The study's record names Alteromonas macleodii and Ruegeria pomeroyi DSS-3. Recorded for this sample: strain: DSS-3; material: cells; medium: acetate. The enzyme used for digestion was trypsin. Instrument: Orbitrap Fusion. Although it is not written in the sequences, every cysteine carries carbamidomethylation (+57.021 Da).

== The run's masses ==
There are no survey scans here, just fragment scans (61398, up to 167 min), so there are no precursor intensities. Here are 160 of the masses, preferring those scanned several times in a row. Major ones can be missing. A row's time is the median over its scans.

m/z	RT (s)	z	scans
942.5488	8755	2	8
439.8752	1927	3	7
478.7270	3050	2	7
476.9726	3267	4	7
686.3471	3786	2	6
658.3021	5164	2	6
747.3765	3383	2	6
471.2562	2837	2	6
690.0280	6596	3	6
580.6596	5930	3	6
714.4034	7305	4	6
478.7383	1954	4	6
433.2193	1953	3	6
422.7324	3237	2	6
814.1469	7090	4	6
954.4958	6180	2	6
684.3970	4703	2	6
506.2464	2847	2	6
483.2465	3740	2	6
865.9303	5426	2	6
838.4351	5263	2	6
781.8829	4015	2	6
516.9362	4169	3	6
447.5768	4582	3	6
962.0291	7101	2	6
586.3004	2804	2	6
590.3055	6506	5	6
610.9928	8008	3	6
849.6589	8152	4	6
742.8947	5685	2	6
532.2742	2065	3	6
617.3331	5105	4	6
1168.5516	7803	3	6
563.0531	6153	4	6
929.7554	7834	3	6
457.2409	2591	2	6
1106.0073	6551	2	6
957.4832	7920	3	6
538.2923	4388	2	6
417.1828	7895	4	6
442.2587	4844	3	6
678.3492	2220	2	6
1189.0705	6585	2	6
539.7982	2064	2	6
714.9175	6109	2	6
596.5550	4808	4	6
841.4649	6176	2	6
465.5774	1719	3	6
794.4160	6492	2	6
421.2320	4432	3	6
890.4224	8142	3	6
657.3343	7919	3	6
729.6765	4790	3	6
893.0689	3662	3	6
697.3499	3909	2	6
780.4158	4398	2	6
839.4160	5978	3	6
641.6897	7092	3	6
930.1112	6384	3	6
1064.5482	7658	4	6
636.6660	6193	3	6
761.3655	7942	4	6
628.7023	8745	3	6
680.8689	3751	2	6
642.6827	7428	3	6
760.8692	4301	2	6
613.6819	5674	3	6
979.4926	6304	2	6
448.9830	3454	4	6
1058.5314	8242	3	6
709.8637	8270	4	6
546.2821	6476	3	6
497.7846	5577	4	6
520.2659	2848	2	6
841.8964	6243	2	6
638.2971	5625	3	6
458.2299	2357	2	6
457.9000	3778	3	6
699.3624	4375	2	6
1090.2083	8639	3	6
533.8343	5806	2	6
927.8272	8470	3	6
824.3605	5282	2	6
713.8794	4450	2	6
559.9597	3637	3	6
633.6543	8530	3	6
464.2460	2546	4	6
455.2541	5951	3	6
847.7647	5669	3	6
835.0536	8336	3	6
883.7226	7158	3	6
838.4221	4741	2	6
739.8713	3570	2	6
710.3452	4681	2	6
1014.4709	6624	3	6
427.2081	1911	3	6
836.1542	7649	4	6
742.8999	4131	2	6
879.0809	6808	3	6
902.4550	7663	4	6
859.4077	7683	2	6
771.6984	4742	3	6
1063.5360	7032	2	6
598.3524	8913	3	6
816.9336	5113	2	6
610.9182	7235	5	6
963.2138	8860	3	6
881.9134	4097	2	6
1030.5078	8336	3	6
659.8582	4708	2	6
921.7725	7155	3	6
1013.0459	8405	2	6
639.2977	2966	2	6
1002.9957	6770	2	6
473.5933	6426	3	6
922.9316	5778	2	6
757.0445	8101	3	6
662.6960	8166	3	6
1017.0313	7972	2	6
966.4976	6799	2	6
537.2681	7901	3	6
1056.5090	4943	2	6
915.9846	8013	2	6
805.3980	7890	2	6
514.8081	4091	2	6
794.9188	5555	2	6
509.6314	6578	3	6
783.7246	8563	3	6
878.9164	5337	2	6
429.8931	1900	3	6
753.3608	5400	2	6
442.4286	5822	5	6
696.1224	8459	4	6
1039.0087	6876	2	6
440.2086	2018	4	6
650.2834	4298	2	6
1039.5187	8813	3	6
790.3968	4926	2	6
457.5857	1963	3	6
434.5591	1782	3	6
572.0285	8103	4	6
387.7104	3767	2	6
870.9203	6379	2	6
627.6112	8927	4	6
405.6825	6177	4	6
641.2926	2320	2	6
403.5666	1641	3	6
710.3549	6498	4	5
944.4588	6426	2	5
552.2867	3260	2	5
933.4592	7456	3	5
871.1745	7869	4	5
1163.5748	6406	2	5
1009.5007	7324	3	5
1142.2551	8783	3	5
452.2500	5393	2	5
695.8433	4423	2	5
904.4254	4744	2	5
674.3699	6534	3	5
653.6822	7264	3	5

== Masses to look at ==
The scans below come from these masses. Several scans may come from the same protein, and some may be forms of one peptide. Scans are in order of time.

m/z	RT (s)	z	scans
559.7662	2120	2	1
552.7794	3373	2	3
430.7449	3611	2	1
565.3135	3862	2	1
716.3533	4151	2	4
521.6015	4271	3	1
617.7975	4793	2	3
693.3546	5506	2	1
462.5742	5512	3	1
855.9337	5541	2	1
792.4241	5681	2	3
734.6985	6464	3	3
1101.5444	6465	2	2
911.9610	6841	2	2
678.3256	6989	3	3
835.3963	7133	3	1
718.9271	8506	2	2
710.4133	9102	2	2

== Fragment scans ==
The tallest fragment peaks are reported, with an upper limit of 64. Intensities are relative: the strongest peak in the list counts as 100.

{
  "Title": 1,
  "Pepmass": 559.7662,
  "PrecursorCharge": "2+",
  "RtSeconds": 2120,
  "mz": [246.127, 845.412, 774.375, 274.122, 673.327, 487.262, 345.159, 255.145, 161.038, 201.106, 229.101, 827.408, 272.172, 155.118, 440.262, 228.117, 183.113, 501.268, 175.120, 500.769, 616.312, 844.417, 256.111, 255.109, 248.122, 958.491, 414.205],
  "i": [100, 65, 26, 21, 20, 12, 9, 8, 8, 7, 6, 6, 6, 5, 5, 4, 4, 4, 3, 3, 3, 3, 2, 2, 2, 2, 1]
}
Matched peaks: 175.120 y1; 272.172 y2; 487.262 y4; 673.327 y6; 774.375 y7; 845.412 y8; 958.491 y9; 274.122 b2; 345.159 b3; 255.145 y2-NH3; 827.408 y8-H2O; 414.205 y8-H2O++; 256.111 b2-H2O; 246.127 a2
Peptide call: CIATGESQPR
Probability: 0.99
Other possibilities: n/a
From: YlxR domain-containing protein (SPO0062, Q5LWL3)

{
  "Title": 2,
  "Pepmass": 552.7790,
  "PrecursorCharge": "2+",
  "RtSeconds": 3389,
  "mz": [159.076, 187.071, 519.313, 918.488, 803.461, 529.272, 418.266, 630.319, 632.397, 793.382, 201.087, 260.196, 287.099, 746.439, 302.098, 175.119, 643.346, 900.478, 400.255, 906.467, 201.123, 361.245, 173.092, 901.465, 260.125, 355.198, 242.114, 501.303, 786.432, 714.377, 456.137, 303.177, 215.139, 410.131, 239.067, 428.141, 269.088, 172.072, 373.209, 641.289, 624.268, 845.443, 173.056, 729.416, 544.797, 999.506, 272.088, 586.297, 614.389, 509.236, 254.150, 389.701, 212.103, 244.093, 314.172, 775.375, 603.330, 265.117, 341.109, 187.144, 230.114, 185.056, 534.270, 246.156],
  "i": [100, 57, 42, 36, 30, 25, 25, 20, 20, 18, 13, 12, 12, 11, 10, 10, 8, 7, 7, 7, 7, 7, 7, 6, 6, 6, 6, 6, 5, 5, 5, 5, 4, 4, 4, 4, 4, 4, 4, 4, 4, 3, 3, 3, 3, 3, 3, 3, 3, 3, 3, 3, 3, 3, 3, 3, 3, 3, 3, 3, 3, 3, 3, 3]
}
Matched peaks: 260.196 y2; 361.245 y3; 418.266 y4; 519.313 y5; 632.397 y6; 746.439 y7; 803.461 y8; 918.488 y9; 187.071 b2; 302.098 b3; 400.255 y4-H2O; 501.303 y5-H2O; 614.389 y6-H2O; 729.416 y7-NH3; 786.432 y8-NH3; 900.478 y9-H2O; 901.465 y9-NH3; 341.109 b4-H2O; 456.137 b5-NH3; 159.076 a2; 172.072 internal GN; 173.056 internal DG; 187.144 internal LT-CO; 215.139 internal LT; 242.114 internal TGT-H2O; 244.093 internal ADG; 260.125 internal TGT; 287.099 internal DGN; 373.209 internal LTGT
Peptide call: DADGNLTGTIK
Probability: 0.99
Other possibilities: n/a
From: Amidohydrolase domain protein (SPOA0316, Q5LKR5)

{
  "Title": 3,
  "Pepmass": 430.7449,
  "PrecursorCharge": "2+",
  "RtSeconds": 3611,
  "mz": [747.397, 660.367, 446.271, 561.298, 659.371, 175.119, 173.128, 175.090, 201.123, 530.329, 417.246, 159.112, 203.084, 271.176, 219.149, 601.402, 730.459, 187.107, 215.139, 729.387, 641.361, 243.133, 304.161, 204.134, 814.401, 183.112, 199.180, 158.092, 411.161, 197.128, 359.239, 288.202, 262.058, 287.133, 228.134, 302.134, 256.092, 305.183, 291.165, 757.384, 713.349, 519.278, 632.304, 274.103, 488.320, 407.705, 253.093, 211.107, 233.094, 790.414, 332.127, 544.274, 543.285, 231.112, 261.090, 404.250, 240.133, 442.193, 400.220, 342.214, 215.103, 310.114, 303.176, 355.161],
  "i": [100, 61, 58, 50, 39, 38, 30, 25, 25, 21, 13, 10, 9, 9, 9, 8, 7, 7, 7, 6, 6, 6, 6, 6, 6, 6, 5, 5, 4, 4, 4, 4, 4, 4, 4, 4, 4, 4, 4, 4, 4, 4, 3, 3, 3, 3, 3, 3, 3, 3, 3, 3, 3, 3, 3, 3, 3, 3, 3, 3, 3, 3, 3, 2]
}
Matched peaks: 175.119 y1; 288.202 y2; 359.239 y3; 446.271 y4; 561.298 y5; 660.367 y6; 747.397 y7; 201.123 b2; 158.092 y1-NH3; 271.176 y2-NH3; 342.214 y3-NH3; 543.285 y5-H2O; 544.274 y5-NH3; 729.387 y7-H2O; 183.112 b2-H2O; 173.128 a2; 159.112 internal SV-CO; 187.107 internal SV; 215.103 internal VD; 256.092 internal DSA-H2O; 274.103 internal DSA; 302.134 internal SVD
Peptide call: ISVDSAIR
Probability: 0.99
Other possibilities: n/a
From: Amidohydrolase domain protein (SPOA0316, Q5LKR5)

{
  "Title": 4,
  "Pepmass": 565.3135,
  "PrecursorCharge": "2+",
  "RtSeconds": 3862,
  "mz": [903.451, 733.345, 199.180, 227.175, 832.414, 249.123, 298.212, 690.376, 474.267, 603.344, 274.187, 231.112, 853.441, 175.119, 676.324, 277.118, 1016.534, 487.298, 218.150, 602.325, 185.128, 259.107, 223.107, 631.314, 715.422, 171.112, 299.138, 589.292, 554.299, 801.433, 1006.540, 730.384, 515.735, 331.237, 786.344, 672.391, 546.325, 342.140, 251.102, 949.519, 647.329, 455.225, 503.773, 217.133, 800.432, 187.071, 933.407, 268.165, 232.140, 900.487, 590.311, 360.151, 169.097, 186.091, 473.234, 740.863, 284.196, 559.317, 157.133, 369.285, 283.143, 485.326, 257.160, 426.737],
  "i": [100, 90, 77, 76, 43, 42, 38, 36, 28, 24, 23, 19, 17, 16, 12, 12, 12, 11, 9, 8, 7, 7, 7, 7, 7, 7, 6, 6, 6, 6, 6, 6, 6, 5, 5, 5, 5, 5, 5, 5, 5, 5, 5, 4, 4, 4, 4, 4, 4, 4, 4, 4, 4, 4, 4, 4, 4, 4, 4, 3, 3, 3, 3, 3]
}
Matched peaks: 175.119 y1; 274.187 y2; 474.267 y4; 589.292 y5; 676.324 y6; 733.345 y7; 832.414 y8; 903.451 y9; 1016.534 y10; 227.175 b2; 298.212 b3; 257.160 y2-NH3; 199.180 a2; 157.133 internal LA-CO; 171.112 internal AV; 185.128 internal LA; 187.071 internal DA; 284.196 internal LAV
Peptide call: ILAVGSDAEVR
Probability: 0.99
Other possibilities: n/a
From: Amidohydrolase domain protein (SPOA0316, Q5LKR5)
Likely interfering peptide: VNGEDATGPHLDGVVGR/3 at m/z 564.95, with 232.140 y2; 487.298 y5; 602.325 y6; 949.519 y9; 1006.540 y10

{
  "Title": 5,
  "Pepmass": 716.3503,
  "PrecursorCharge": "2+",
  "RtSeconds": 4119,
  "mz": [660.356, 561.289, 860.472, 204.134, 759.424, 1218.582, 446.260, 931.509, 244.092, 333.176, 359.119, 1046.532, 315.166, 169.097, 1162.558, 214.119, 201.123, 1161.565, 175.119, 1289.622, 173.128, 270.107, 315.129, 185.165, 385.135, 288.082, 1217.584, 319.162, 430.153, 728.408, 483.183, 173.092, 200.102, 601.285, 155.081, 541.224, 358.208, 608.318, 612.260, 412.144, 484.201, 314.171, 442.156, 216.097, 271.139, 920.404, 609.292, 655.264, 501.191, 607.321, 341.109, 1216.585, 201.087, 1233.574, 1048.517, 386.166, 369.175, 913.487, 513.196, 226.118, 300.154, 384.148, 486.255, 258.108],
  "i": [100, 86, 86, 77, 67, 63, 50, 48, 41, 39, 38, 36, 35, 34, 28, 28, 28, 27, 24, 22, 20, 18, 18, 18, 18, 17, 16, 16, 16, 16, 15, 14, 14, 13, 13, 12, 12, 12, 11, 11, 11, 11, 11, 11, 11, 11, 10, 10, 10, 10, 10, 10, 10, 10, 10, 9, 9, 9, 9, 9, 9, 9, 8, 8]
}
Matched peaks: 204.134 y2; 333.176 y3; 446.260 y4; 561.289 y5; 660.356 y6; 759.424 y7; 860.472 y8; 931.509 y9; 1046.532 y10; 1161.565 y11; 1218.582 y12; 1289.622 y13; 214.119 b3; 271.139 b4; 386.166 b5; 501.191 b6; 315.166 y3-H2O; 601.285 y12-NH3++; 483.183 b6-H2O; 655.264 b8-H2O; 155.081 internal AT-H2O; 173.092 internal AT; 173.128 internal TV-CO; 200.102 internal AAG; 201.123 internal TV; 244.092 internal AGD; 288.082 internal GDD; 300.154 internal LEG; 314.171 internal VVD; 315.129 internal AAGD; 359.119 internal AGDD
Peptide call: AAAGDDATVVDLEGK
Probability: 0.99
Other possibilities: n/a
From: Amidohydrolase domain protein (SPOA0316, Q5LKR5)

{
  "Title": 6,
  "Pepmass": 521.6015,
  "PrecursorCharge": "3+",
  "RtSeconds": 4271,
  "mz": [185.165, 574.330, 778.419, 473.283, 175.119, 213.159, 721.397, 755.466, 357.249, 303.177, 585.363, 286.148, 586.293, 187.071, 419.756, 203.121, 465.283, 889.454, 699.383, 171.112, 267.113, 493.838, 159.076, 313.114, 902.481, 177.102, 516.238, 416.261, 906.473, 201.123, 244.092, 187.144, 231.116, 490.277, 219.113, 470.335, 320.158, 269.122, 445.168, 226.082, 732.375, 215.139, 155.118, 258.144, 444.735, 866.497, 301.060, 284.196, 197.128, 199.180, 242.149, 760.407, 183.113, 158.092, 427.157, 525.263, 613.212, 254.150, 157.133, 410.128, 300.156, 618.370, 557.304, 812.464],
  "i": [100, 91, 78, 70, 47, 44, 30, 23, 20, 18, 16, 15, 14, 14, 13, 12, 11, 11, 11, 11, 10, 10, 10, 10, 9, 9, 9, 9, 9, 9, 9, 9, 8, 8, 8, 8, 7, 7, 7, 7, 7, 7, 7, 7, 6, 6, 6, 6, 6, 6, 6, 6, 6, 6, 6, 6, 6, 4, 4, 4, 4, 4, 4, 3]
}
Matched peaks: 175.119 y1; 303.177 y2; 416.261 y3; 473.283 y4; 574.330 y5; 721.397 y6; 778.419 y7; 906.473 y8; 213.159 b2; 284.196 b3; 158.092 y1-NH3; 286.148 y2-NH3; 557.304 y5-NH3; 760.407 y7-H2O; 889.454 y8-NH3; 444.735 y8-H2O++; 525.263 b6-H2O; 185.165 a2; 159.076 internal TG; 171.112 internal VA; 187.071 internal AD; 242.149 internal LQ; 244.092 internal ADG
Peptide call: LVADGSNQGFTGLQR
Probability: 0.99
Other possibilities: n/a
From: Amidohydrolase domain protein (SPOA0316, Q5LKR5)

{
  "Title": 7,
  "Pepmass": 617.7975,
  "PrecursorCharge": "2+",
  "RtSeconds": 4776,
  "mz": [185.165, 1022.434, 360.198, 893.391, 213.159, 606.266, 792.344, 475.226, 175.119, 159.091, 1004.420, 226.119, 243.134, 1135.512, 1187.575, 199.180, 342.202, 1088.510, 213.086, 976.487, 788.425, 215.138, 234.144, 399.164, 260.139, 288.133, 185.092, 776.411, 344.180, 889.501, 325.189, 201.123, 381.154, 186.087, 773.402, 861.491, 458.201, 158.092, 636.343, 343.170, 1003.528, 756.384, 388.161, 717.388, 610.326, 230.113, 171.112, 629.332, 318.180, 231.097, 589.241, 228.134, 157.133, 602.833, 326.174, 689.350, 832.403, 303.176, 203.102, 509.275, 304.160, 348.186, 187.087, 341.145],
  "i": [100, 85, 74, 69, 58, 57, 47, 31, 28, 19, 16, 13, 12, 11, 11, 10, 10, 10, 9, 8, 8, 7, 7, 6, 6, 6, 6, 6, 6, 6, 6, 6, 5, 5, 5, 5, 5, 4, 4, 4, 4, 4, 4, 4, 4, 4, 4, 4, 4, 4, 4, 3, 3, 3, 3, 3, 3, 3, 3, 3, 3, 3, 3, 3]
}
Matched peaks: 175.119 y1; 303.176 y2; 360.198 y3; 475.226 y4; 606.266 y5; 792.344 y6; 893.391 y7; 1022.434 y8; 1135.512 y9; 213.159 b2; 342.202 b3; 629.332 b5; 158.092 y1-NH3; 343.170 y3-NH3; 458.201 y4-NH3; 589.241 y5-NH3; 388.161 y6-NH3++; 1004.420 y8-H2O; 185.165 a2; 186.087 internal GQ; 203.102 internal ET-CO; 213.086 internal ET-H2O; 215.138 internal LE-CO; 231.097 internal ET; 243.134 internal LE; 260.139 internal TW-CO; 288.133 internal TW; 344.180 internal LET; 159.091 imm. W
Peptide call: VLETWMDGQR
Probability: 0.99
Other possibilities: n/a
From: Amidohydrolase domain protein (SPOA0316, Q5LKR5)

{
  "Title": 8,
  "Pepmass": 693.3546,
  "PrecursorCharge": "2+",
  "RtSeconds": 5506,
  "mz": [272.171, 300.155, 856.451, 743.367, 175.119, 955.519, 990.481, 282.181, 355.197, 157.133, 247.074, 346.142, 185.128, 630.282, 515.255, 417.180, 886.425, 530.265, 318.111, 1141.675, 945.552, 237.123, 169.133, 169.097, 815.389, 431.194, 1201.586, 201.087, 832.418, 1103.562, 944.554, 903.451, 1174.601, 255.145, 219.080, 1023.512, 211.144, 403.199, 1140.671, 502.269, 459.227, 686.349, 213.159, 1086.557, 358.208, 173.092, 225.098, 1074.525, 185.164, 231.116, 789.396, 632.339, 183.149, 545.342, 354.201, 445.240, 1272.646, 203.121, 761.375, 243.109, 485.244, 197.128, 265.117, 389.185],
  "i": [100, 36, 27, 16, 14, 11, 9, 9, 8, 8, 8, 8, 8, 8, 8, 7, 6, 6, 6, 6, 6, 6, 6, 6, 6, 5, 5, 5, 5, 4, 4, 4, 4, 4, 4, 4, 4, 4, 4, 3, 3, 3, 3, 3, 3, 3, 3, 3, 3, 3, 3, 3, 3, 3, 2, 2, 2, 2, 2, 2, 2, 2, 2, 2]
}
Matched peaks: 175.119 y1; 272.171 y2; 515.255 y4; 630.282 y5; 743.367 y6; 856.451 y7; 955.519 y8; 1086.557 y9; 1201.586 y10; 185.128 b2; 300.155 b3; 431.194 b4; 530.265 b5; 255.145 y2-NH3; 157.133 a2; 403.199 a4; 502.269 a5; 185.164 internal VI-CO; 203.121 internal MV-CO; 213.159 internal VI; 219.080 internal DM-CO; 231.116 internal MV; 247.074 internal DM; 318.111 internal ADM; 346.142 internal DMV; 417.180 internal ADMV; 459.227 internal DMVI
Peptide call: LADMVILDQDPR
Probability: 0.99
Other possibilities: n/a
From: Amidohydrolase domain protein (SPOA0316, Q5LKR5)
Likely interfering peptide: IRSEAEEAVSSGAGHLLLTDQYSGPGK/4 at m/z 693.85, with 358.208 y4; 445.240 y5; 686.349 b6; 815.389 b7; 886.425 b8

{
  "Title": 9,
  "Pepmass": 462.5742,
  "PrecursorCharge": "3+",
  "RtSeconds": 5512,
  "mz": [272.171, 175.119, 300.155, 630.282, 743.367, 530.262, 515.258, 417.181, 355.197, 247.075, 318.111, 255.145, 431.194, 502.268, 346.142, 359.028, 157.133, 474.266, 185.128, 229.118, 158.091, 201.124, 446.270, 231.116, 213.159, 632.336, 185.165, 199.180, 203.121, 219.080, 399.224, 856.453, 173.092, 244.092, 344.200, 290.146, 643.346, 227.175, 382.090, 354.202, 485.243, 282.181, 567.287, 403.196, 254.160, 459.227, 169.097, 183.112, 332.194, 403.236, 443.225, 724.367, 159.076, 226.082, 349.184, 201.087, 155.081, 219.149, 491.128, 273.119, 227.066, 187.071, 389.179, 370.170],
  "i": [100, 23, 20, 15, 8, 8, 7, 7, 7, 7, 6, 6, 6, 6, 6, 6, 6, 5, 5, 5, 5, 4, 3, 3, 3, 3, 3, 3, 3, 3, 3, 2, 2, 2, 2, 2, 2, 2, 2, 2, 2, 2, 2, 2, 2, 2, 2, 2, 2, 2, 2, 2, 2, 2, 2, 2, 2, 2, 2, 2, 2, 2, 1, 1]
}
Same neutral mass as scan 8, at another charge and at about the same time. Shared peaks include that scan's b4, b5, y1, y2, y4, y5, y6 and y7.
Matched peaks: 175.119 y1; 272.171 y2; 515.258 y4; 630.282 y5; 743.367 y6; 856.453 y7; 185.128 b2; 300.155 b3; 431.194 b4; 530.262 b5; 643.346 b6; 158.091 y1-NH3; 254.160 y2-H2O; 255.145 y2-NH3; 370.170 y3-NH3; 157.133 a2; 502.268 a5; 159.076 internal AD-CO; 185.165 internal VI-CO; 187.071 internal AD; 199.180 internal IL-CO; 201.124 internal LD-CO; 203.121 internal MV-CO; 213.159 internal VI; 219.080 internal DM-CO; 227.175 internal IL; 229.118 internal LD; 231.116 internal MV; 244.092 internal DQ; 247.075 internal DM; 318.111 internal ADM; 344.200 internal MVI; 346.142 internal DMV; 417.181 internal ADMV; 459.227 internal DMVI
Peptide call: LADMVILDQDPR
Probability: 0.99
Other possibilities: n/a
From: Amidohydrolase domain protein (SPOA0316, Q5LKR5)

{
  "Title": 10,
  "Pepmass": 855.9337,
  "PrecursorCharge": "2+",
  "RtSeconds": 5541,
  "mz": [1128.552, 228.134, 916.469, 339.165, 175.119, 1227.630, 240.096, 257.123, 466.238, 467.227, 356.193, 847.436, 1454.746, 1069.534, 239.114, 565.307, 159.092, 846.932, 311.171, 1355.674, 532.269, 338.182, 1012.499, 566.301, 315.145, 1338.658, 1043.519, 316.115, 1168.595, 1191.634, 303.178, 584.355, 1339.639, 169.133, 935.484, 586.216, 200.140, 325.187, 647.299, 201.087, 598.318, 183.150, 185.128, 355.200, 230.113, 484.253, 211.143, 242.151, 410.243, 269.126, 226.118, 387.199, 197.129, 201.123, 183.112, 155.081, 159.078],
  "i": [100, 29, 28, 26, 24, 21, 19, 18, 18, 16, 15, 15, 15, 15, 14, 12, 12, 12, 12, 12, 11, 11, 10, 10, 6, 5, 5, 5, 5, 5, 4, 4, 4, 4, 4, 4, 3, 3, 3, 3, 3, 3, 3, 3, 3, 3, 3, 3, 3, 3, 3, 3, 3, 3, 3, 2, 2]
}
Matched peaks: 175.119 y1; 532.269 y4; 647.299 y5; 916.469 y8; 1128.552 y10; 1227.630 y11; 1355.674 y12; 1454.746 y13; 257.123 b2; 356.193 b3; 484.253 b4; 1338.658 y12-NH3; 239.114 b2-H2O; 240.096 b2-NH3; 338.182 b3-H2O; 339.165 b3-NH3; 466.238 b4-H2O; 467.227 b4-NH3; 565.307 b5-H2O; 566.301 b5-NH3; 846.932 precursor-H2O++; 847.436 precursor-NH3++; 169.133 internal VP-CO; 197.129 internal VP; 200.140 internal QV-CO; 228.134 internal QV; 325.187 internal QVP
Peptide call: QQVQVPDGLVDEVER
Probability: 0.99
Other possibilities: n/a
From: YlxR domain-containing protein (SPO0062, Q5LWL3)

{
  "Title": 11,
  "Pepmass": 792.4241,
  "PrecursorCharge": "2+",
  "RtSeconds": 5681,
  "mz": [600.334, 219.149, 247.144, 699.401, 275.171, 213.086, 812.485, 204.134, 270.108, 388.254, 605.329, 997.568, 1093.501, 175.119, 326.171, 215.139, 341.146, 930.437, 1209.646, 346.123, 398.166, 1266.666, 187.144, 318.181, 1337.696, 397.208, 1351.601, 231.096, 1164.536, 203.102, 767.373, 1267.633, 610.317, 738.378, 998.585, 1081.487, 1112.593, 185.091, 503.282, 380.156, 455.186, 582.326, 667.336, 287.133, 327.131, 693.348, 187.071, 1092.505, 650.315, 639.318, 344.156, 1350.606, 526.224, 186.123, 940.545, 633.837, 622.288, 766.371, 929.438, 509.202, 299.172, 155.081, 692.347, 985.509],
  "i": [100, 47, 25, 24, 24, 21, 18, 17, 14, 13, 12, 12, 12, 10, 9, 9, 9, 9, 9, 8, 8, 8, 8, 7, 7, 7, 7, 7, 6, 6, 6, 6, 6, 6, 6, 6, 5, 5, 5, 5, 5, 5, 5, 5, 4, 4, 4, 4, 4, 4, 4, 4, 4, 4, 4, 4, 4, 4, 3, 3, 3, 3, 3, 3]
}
Matched peaks: 204.134 y2; 275.171 y3; 388.254 y4; 503.282 y5; 600.334 y6; 699.401 y7; 812.485 y8; 940.545 y9; 997.568 y10; 1112.593 y11; 1209.646 y12; 605.329 y12++; 1266.666 y13; 633.837 y13++; 1337.696 y14; 247.144 b2; 318.181 b3; 186.123 y2-H2O; 582.326 y6-H2O; 219.149 a2; 155.081 internal GP; 185.091 internal PD-CO; 213.086 internal PD; 270.108 internal GPD; 299.172 internal GQL; 326.171 internal PDI; 327.131 internal GPDG; 341.146 internal AGPD; 397.208 internal PDIA; 398.166 internal PDGQ; 610.317 internal PDGQLV
Peptide call: FVAGPDGQLVPDIAGK
Probability: 0.99
Other possibilities: n/a
From: YlxR domain-containing protein (SPO0062, Q5LWL3)

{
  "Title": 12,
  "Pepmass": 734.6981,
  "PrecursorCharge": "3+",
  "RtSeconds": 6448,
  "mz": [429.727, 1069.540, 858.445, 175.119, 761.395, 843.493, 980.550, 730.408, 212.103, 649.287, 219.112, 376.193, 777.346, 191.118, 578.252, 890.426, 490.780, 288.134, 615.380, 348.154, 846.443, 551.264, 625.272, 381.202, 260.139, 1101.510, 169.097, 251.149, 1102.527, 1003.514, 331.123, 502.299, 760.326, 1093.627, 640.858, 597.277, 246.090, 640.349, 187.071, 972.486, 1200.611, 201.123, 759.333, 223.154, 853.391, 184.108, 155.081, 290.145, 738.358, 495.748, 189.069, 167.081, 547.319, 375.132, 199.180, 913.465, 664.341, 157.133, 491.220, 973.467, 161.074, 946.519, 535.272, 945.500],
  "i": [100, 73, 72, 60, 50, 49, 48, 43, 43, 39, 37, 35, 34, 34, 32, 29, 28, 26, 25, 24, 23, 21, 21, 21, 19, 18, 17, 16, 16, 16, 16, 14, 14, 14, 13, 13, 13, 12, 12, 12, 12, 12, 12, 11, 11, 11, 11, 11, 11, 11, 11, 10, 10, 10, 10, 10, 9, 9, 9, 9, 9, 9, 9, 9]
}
Matched peaks: 175.119 y1; 664.341 y6; 761.395 y7; 381.202 y7++; 858.445 y8; 429.727 y8++; 972.486 y9; 1069.540 y10; 535.272 y10++; 219.112 b2; 348.154 b3; 191.118 a2; 212.103 internal PGG; 331.123 internal TND
Peptide call: AFEVSGLTNDVPNPPGGEFVR
Probability: 0.90
Other possibilities: n/a
From: Amidohydrolase domain protein (SPOA0316, Q5LKR5)

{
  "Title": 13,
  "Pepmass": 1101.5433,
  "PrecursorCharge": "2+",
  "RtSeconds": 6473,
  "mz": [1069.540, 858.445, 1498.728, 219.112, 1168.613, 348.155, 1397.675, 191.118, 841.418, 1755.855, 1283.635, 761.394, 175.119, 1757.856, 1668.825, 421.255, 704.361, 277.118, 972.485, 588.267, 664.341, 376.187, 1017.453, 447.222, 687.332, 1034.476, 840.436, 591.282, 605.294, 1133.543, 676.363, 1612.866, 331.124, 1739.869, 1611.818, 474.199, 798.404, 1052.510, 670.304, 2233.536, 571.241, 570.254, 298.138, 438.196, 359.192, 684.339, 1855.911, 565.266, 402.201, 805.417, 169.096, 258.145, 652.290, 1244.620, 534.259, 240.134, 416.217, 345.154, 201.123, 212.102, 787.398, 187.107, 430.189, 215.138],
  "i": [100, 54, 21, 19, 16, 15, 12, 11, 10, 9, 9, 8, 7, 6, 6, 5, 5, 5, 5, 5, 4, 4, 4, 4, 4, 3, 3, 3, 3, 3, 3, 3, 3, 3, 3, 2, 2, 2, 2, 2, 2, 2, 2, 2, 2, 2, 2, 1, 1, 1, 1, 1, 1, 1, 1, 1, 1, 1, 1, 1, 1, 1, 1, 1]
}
The same neutral mass as scan 12, at another charge and at about the same time. The peaks in common include scan 12's b2, b3, y1, y6, y7, y8, y9 and y10.
Matched peaks: 175.119 y1; 421.255 y3; 664.341 y6; 761.394 y7; 858.445 y8; 972.485 y9; 1069.540 y10; 1168.613 y11; 1283.635 y12; 1397.675 y13; 1498.728 y14; 1611.818 y15; 1668.825 y16; 1755.855 y17; 219.112 b2; 348.155 b3; 447.222 b4; 534.259 b5; 591.282 b6; 704.361 b7; 805.417 b8; 1034.476 b10; 1133.543 b11; 840.436 y8-H2O; 841.418 y8-NH3; 1052.510 y10-NH3; 787.398 b8-H2O; 1017.453 b10-NH3; 191.118 a2; 676.363 a7; 169.096 internal VS-H2O; 187.107 internal VS; 212.102 internal PN; 215.138 internal LT; 240.134 internal SGL-H2O; 258.145 internal SGL; 277.118 internal FE; 331.124 internal TND; 359.192 internal SGLT; 376.187 internal FEV; 430.189 internal TNDV; 438.196 internal PPGGE
Peptide call: AFEVSGLTNDVPNPPGGEFVR
Probability: 0.99
Other possibilities: n/a
From: Amidohydrolase domain protein (SPOA0316, Q5LKR5)

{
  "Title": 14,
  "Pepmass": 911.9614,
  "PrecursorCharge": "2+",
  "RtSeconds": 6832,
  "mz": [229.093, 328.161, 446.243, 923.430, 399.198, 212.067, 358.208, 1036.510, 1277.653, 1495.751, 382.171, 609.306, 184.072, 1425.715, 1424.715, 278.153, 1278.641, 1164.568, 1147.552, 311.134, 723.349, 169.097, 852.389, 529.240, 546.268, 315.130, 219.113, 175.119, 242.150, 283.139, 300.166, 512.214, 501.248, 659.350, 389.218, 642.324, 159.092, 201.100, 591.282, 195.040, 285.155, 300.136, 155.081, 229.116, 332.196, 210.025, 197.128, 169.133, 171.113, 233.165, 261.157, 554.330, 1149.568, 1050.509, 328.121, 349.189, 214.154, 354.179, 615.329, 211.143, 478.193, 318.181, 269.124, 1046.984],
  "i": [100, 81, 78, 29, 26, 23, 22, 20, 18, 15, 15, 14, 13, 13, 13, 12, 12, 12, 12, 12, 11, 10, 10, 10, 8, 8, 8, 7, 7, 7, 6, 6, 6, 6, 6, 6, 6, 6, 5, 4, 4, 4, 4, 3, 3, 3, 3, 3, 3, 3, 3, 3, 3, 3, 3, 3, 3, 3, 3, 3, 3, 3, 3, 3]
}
Matched peaks: 278.153 y2; 349.189 y3; 446.243 y4; 609.306 y5; 723.349 y6; 852.389 y7; 923.430 y8; 1036.510 y9; 1164.568 y10; 1277.653 y11; 1424.715 y12; 1495.751 y13; 229.093 b2; 328.161 b3; 399.198 b4; 546.268 b5; 659.350 b6; 1147.552 y10-NH3; 212.067 b2-NH3; 311.134 b3-NH3; 382.171 b4-NH3; 529.240 b5-NH3; 642.324 b6-NH3; 201.100 a2; 300.166 a3; 169.097 internal PA; 171.113 internal VA; 214.154 internal LQ-CO; 219.113 internal AF; 233.165 internal FL-CO; 242.150 internal LQ; 261.157 internal FL; 285.155 internal NVA; 300.136 internal PAM; 315.130 internal AEN; 318.181 internal VAF; 332.196 internal AFL; 389.218 internal FLQ; 478.193 internal AENY; 1425.715 y12 isotope
Peptide call: NNVAFLQIAENYPAMK
Probability: 0.99
Other possibilities: n/a
From: Amidohydrolase domain protein (SPOA0316, Q5LKR5)

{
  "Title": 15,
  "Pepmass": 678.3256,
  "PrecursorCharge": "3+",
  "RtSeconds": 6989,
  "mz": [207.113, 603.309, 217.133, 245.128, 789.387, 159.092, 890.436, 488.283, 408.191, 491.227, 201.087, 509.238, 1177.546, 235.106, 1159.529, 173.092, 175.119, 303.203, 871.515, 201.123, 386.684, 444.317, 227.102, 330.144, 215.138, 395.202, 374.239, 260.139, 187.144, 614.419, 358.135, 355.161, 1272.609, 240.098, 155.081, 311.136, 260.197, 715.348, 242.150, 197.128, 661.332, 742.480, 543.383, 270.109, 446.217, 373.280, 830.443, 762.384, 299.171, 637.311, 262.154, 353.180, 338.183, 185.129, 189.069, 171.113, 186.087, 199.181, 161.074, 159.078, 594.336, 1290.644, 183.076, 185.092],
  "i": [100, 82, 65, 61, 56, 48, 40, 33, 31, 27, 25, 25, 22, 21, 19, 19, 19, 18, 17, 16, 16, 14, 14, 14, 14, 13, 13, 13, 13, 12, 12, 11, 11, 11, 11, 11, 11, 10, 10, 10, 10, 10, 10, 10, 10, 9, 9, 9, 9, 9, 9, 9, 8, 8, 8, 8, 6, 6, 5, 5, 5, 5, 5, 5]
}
Matched peaks: 303.203 y3; 374.239 y4; 488.283 y5; 603.309 y6; 789.387 y7; 395.202 y7++; 890.436 y8; 1177.546 y11; 1290.644 y12; 235.106 b2; 386.684 y7-NH3++; 1159.529 y11-H2O; 1272.609 y12-H2O; 637.311 y12-NH3++; 207.113 a2; 159.078 internal GT; 171.113 internal LG; 186.087 internal NA; 187.144 internal TL-CO; 197.128 internal TL-H2O; 215.138 internal TL; 217.133 internal PF-CO; 245.128 internal PF; 311.136 internal FY; 358.135 internal DNAG; 408.191 internal YPF; 509.238 internal PFYT; 159.092 imm. W
Peptide call: AYPFYTLGTETWDNAGVK
Probability: 0.99
Other possibilities: n/a
From: Amidohydrolase domain protein (SPOA0316, Q5LKR5)
Likely interfering peptide: EAFAGKEELSVEQAVALIK/3 at m/z 678.03, with 201.087 b2; 260.197 y2; 373.280 y3; 444.317 y4; 543.383 y5; 614.419 y6; 742.480 y7

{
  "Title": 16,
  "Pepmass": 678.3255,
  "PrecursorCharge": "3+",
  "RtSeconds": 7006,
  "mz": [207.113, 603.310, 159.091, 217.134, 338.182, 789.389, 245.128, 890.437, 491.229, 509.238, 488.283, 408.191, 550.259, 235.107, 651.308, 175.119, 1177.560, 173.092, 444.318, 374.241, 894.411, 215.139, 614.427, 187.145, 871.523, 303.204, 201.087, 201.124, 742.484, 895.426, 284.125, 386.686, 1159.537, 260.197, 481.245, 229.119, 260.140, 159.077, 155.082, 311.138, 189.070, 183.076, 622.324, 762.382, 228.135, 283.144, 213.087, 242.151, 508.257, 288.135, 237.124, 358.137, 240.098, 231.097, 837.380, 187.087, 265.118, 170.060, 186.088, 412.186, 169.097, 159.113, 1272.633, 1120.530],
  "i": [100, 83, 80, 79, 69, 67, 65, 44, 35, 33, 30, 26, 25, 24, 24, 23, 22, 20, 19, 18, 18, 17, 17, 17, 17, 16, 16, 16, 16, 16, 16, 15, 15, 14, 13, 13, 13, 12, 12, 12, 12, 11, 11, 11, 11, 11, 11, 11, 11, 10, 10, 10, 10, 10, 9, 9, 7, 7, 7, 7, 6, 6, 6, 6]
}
The same precursor as scan 15 and at about the same time. Shared peaks include scan 15's b2, y3, y4, y5, y6, y7, y8 and y11.
Matched peaks: 303.204 y3; 374.241 y4; 488.283 y5; 603.310 y6; 789.389 y7; 890.437 y8; 1120.530 y10; 1177.560 y11; 235.107 b2; 386.686 y7-NH3++; 1159.537 y11-H2O; 1272.633 y12-H2O; 895.426 b8-H2O; 207.113 a2; 228.135 internal AGV; 358.137 internal DNAG; 408.191 internal YPF; 412.186 internal FYT; 509.238 internal PFYT; 622.324 internal PFYTL; 159.091 imm. W
Peptide call: AYPFYTLGTETWDNAGVK
Probability: 0.99
Other possibilities: n/a
From: Amidohydrolase domain protein (SPOA0316, Q5LKR5)

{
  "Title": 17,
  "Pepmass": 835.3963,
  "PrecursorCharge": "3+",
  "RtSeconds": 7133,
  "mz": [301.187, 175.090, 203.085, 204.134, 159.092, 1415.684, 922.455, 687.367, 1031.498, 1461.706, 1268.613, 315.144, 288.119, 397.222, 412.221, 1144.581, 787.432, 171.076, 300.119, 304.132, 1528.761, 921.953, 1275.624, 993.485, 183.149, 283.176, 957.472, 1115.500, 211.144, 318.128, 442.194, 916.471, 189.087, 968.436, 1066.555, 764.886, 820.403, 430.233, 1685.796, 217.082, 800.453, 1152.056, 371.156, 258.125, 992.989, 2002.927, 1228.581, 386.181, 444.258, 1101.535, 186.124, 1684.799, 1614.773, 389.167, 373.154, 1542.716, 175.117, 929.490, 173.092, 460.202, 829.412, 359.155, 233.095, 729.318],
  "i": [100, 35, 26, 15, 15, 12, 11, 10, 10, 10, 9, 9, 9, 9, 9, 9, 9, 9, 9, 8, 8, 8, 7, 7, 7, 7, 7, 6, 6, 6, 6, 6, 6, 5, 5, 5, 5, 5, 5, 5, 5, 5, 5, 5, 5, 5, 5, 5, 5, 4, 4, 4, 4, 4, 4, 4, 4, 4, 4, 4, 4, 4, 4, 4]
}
Matched peaks: 204.134 y2; 301.187 y3; 430.233 y4; 687.367 y7; 800.453 y8; 929.490 y9; 1066.555 y10; 1268.613 y12; 1415.684 y13; 1528.761 y14; 764.886 y14++; 921.953 y16++; 957.472 y17++; 992.989 y18++; 203.085 b2; 304.132 b3; 186.124 y2-H2O; 283.176 y3-H2O; 412.221 y4-H2O; 820.403 y15-NH3++; 373.154 b4-H2O; 175.090 a2; 171.076 internal TS-H2O; 189.087 internal TS; 217.082 internal SE; 233.095 internal MT; 258.125 internal AW; 288.119 internal SEA; 300.119 internal TSE-H2O; 315.144 internal WQ; 318.128 internal TSE; 359.155 internal SEAA; 386.181 internal AWQ; 389.167 internal TSEA; 159.092 imm. W; 922.455 y16++ isotope; 993.485 y18++ isotope
Peptide call: AMTSEAAWQLFSDHEIGSLEPGK
Probability: 0.99
Other possibilities: n/a
From: Amidohydrolase domain protein (SPOA0316, Q5LKR5)

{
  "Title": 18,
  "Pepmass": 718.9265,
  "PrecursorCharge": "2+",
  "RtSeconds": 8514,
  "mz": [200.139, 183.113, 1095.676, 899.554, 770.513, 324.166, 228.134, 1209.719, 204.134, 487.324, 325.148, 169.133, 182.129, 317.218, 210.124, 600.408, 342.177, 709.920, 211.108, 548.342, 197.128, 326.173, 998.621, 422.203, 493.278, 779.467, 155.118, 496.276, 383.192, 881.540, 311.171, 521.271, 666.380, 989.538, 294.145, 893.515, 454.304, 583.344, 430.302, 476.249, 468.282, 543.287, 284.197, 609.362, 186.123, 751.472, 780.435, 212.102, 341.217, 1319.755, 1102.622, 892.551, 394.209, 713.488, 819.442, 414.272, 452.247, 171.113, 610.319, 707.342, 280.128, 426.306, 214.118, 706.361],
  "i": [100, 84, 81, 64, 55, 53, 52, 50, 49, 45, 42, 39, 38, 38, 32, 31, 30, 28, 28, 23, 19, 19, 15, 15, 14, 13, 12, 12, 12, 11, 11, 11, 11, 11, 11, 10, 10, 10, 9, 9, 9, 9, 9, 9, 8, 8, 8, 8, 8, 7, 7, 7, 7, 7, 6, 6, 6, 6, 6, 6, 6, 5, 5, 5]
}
Matched peaks: 204.134 y2; 317.218 y3; 430.302 y4; 487.324 y5; 600.408 y6; 713.488 y7; 770.513 y8; 899.554 y9; 998.621 y10; 1095.676 y11; 548.342 y11++; 1209.719 y12; 228.134 b2; 342.177 b3; 186.123 y2-H2O; 881.540 y9-H2O; 210.124 b2-H2O; 211.108 b2-NH3; 324.166 b3-H2O; 325.148 b3-NH3; 422.203 b4-NH3; 521.271 b5-NH3; 707.342 b7-NH3; 819.442 b8-H2O; 989.538 b10-H2O; 1102.622 b11-H2O; 200.139 a2; 709.920 precursor-H2O++; 169.133 internal PV-CO; 171.113 internal GL; 197.128 internal PV; 212.102 internal NP; 214.118 internal VN; 284.197 internal GLL; 311.171 internal VNP; 326.173 internal PVE; 341.217 internal GLLG; 383.192 internal PVEG; 496.276 internal PVEGL; 609.362 internal PVEGLL
Peptide call: QVNPVEGLLGLLGK
Probability: 0.99
Other possibilities: n/a
From: Amidohydrolase domain protein (SPOA0316, Q5LKR5)

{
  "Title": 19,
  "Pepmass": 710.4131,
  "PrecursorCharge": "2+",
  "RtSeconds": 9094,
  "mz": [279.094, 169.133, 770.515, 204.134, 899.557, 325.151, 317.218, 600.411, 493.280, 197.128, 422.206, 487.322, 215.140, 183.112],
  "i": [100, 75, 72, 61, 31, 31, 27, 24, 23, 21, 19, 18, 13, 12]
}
Compared with scan 18, the neutral mass is about 17.03 Da lighter. Shared peaks include scan 18's y2, y3, y5, y6, y8 and y9. Moved by the same mass: that scan's b3 to 325.151.
Matched peaks: 204.134 y2; 317.218 y3; 487.322 y5; 600.411 y6; 770.515 y8; 899.557 y9; 325.151 b3; 422.206 b4; 183.112 a2; 169.133 internal PV-CO; 197.128 internal PV
Peptide call: [-17.0265]-QVNPVEGLLGLLGK
Probability: 0.99
Other possibilities: n/a
From: Amidohydrolase domain protein (SPOA0316, Q5LKR5)

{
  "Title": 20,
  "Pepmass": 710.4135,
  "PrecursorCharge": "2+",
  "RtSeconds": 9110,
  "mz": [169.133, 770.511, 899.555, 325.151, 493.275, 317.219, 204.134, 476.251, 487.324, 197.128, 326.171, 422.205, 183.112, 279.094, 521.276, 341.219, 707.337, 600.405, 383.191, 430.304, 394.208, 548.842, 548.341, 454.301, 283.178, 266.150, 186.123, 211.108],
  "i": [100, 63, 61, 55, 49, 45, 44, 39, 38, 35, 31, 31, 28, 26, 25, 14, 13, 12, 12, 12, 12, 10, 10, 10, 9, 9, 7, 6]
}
The same precursor as scan 19 and at about the same time. Shared peaks include that scan's b3, b4, y2, y3, y5, y6, y8 and y9.
Matched peaks: 204.134 y2; 317.219 y3; 430.304 y4; 487.324 y5; 600.405 y6; 770.511 y8; 899.555 y9; 548.341 y11++; 211.108 b2; 325.151 b3; 422.205 b4; 521.276 b5; 707.337 b7; 186.123 y2-H2O; 183.112 a2; 394.208 a4; 493.275 a5; 169.133 internal PV-CO; 197.128 internal PV; 326.171 internal PVE; 341.219 internal GLLG; 383.191 internal PVEG; 548.842 y11++ isotope
Peptide call: [-17.0265]-QVNPVEGLLGLLGK
Probability: 0.99
Other possibilities: n/a
From: Amidohydrolase domain protein (SPOA0316, Q5LKR5)

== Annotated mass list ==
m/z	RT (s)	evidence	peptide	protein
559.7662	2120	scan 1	CIATGESQPR	YlxR domain-containing protein (Q5LWL3)
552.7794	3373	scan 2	DADGNLTGTIK	Amidohydrolase domain protein (Q5LKR5)
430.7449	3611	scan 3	ISVDSAIR	Amidohydrolase domain protein (Q5LKR5)
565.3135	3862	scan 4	ILAVGSDAEVR	Amidohydrolase domain protein (Q5LKR5)
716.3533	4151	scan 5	AAAGDDATVVDLEGK	Amidohydrolase domain protein (Q5LKR5)
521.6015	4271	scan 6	LVADGSNQGFTGLQR	Amidohydrolase domain protein (Q5LKR5)
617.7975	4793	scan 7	VLETWMDGQR	Amidohydrolase domain protein (Q5LKR5)
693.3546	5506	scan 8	LADMVILDQDPR	Amidohydrolase domain protein (Q5LKR5)
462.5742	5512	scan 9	LADMVILDQDPR	Amidohydrolase domain protein (Q5LKR5)
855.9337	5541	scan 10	QQVQVPDGLVDEVER	YlxR domain-containing protein (Q5LWL3)
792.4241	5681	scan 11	FVAGPDGQLVPDIAGK	YlxR domain-containing protein (Q5LWL3)
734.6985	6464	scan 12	AFEVSGLTNDVPNPPGGEFVR	Amidohydrolase domain protein (Q5LKR5)
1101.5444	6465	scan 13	AFEVSGLTNDVPNPPGGEFVR	Amidohydrolase domain protein (Q5LKR5)
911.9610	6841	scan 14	NNVAFLQIAENYPAMK	Amidohydrolase domain protein (Q5LKR5)
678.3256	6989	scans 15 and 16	AYPFYTLGTETWDNAGVK	Amidohydrolase domain protein (Q5LKR5)
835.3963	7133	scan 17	AMTSEAAWQLFSDHEIGSLEPGK	Amidohydrolase domain protein (Q5LKR5)
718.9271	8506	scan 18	QVNPVEGLLGLLGK	Amidohydrolase domain protein (Q5LKR5)
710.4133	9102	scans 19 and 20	[-17.0265]-QVNPVEGLLGLLGK	Amidohydrolase domain protein (Q5LKR5)

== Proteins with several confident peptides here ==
- Scans 1, 10 and 11: 3 peptides of YlxR domain-containing protein (SPO0062, Q5LWL3). These scans cover residues 18-27, 33-48 and 78-92 of its 207 residues.
- Scans 2, 3, 4, 5, 6, 7, 8, 9, 12, 13, 14, 15, 16, 17, 18, 19 and 20: 12 peptides of Amidohydrolase domain protein (SPOA0316, Q5LKR5). These scans cover residues 43-68, 168-229, 271-288, 303-317, 484-526 and 538-547 of its 551 residues.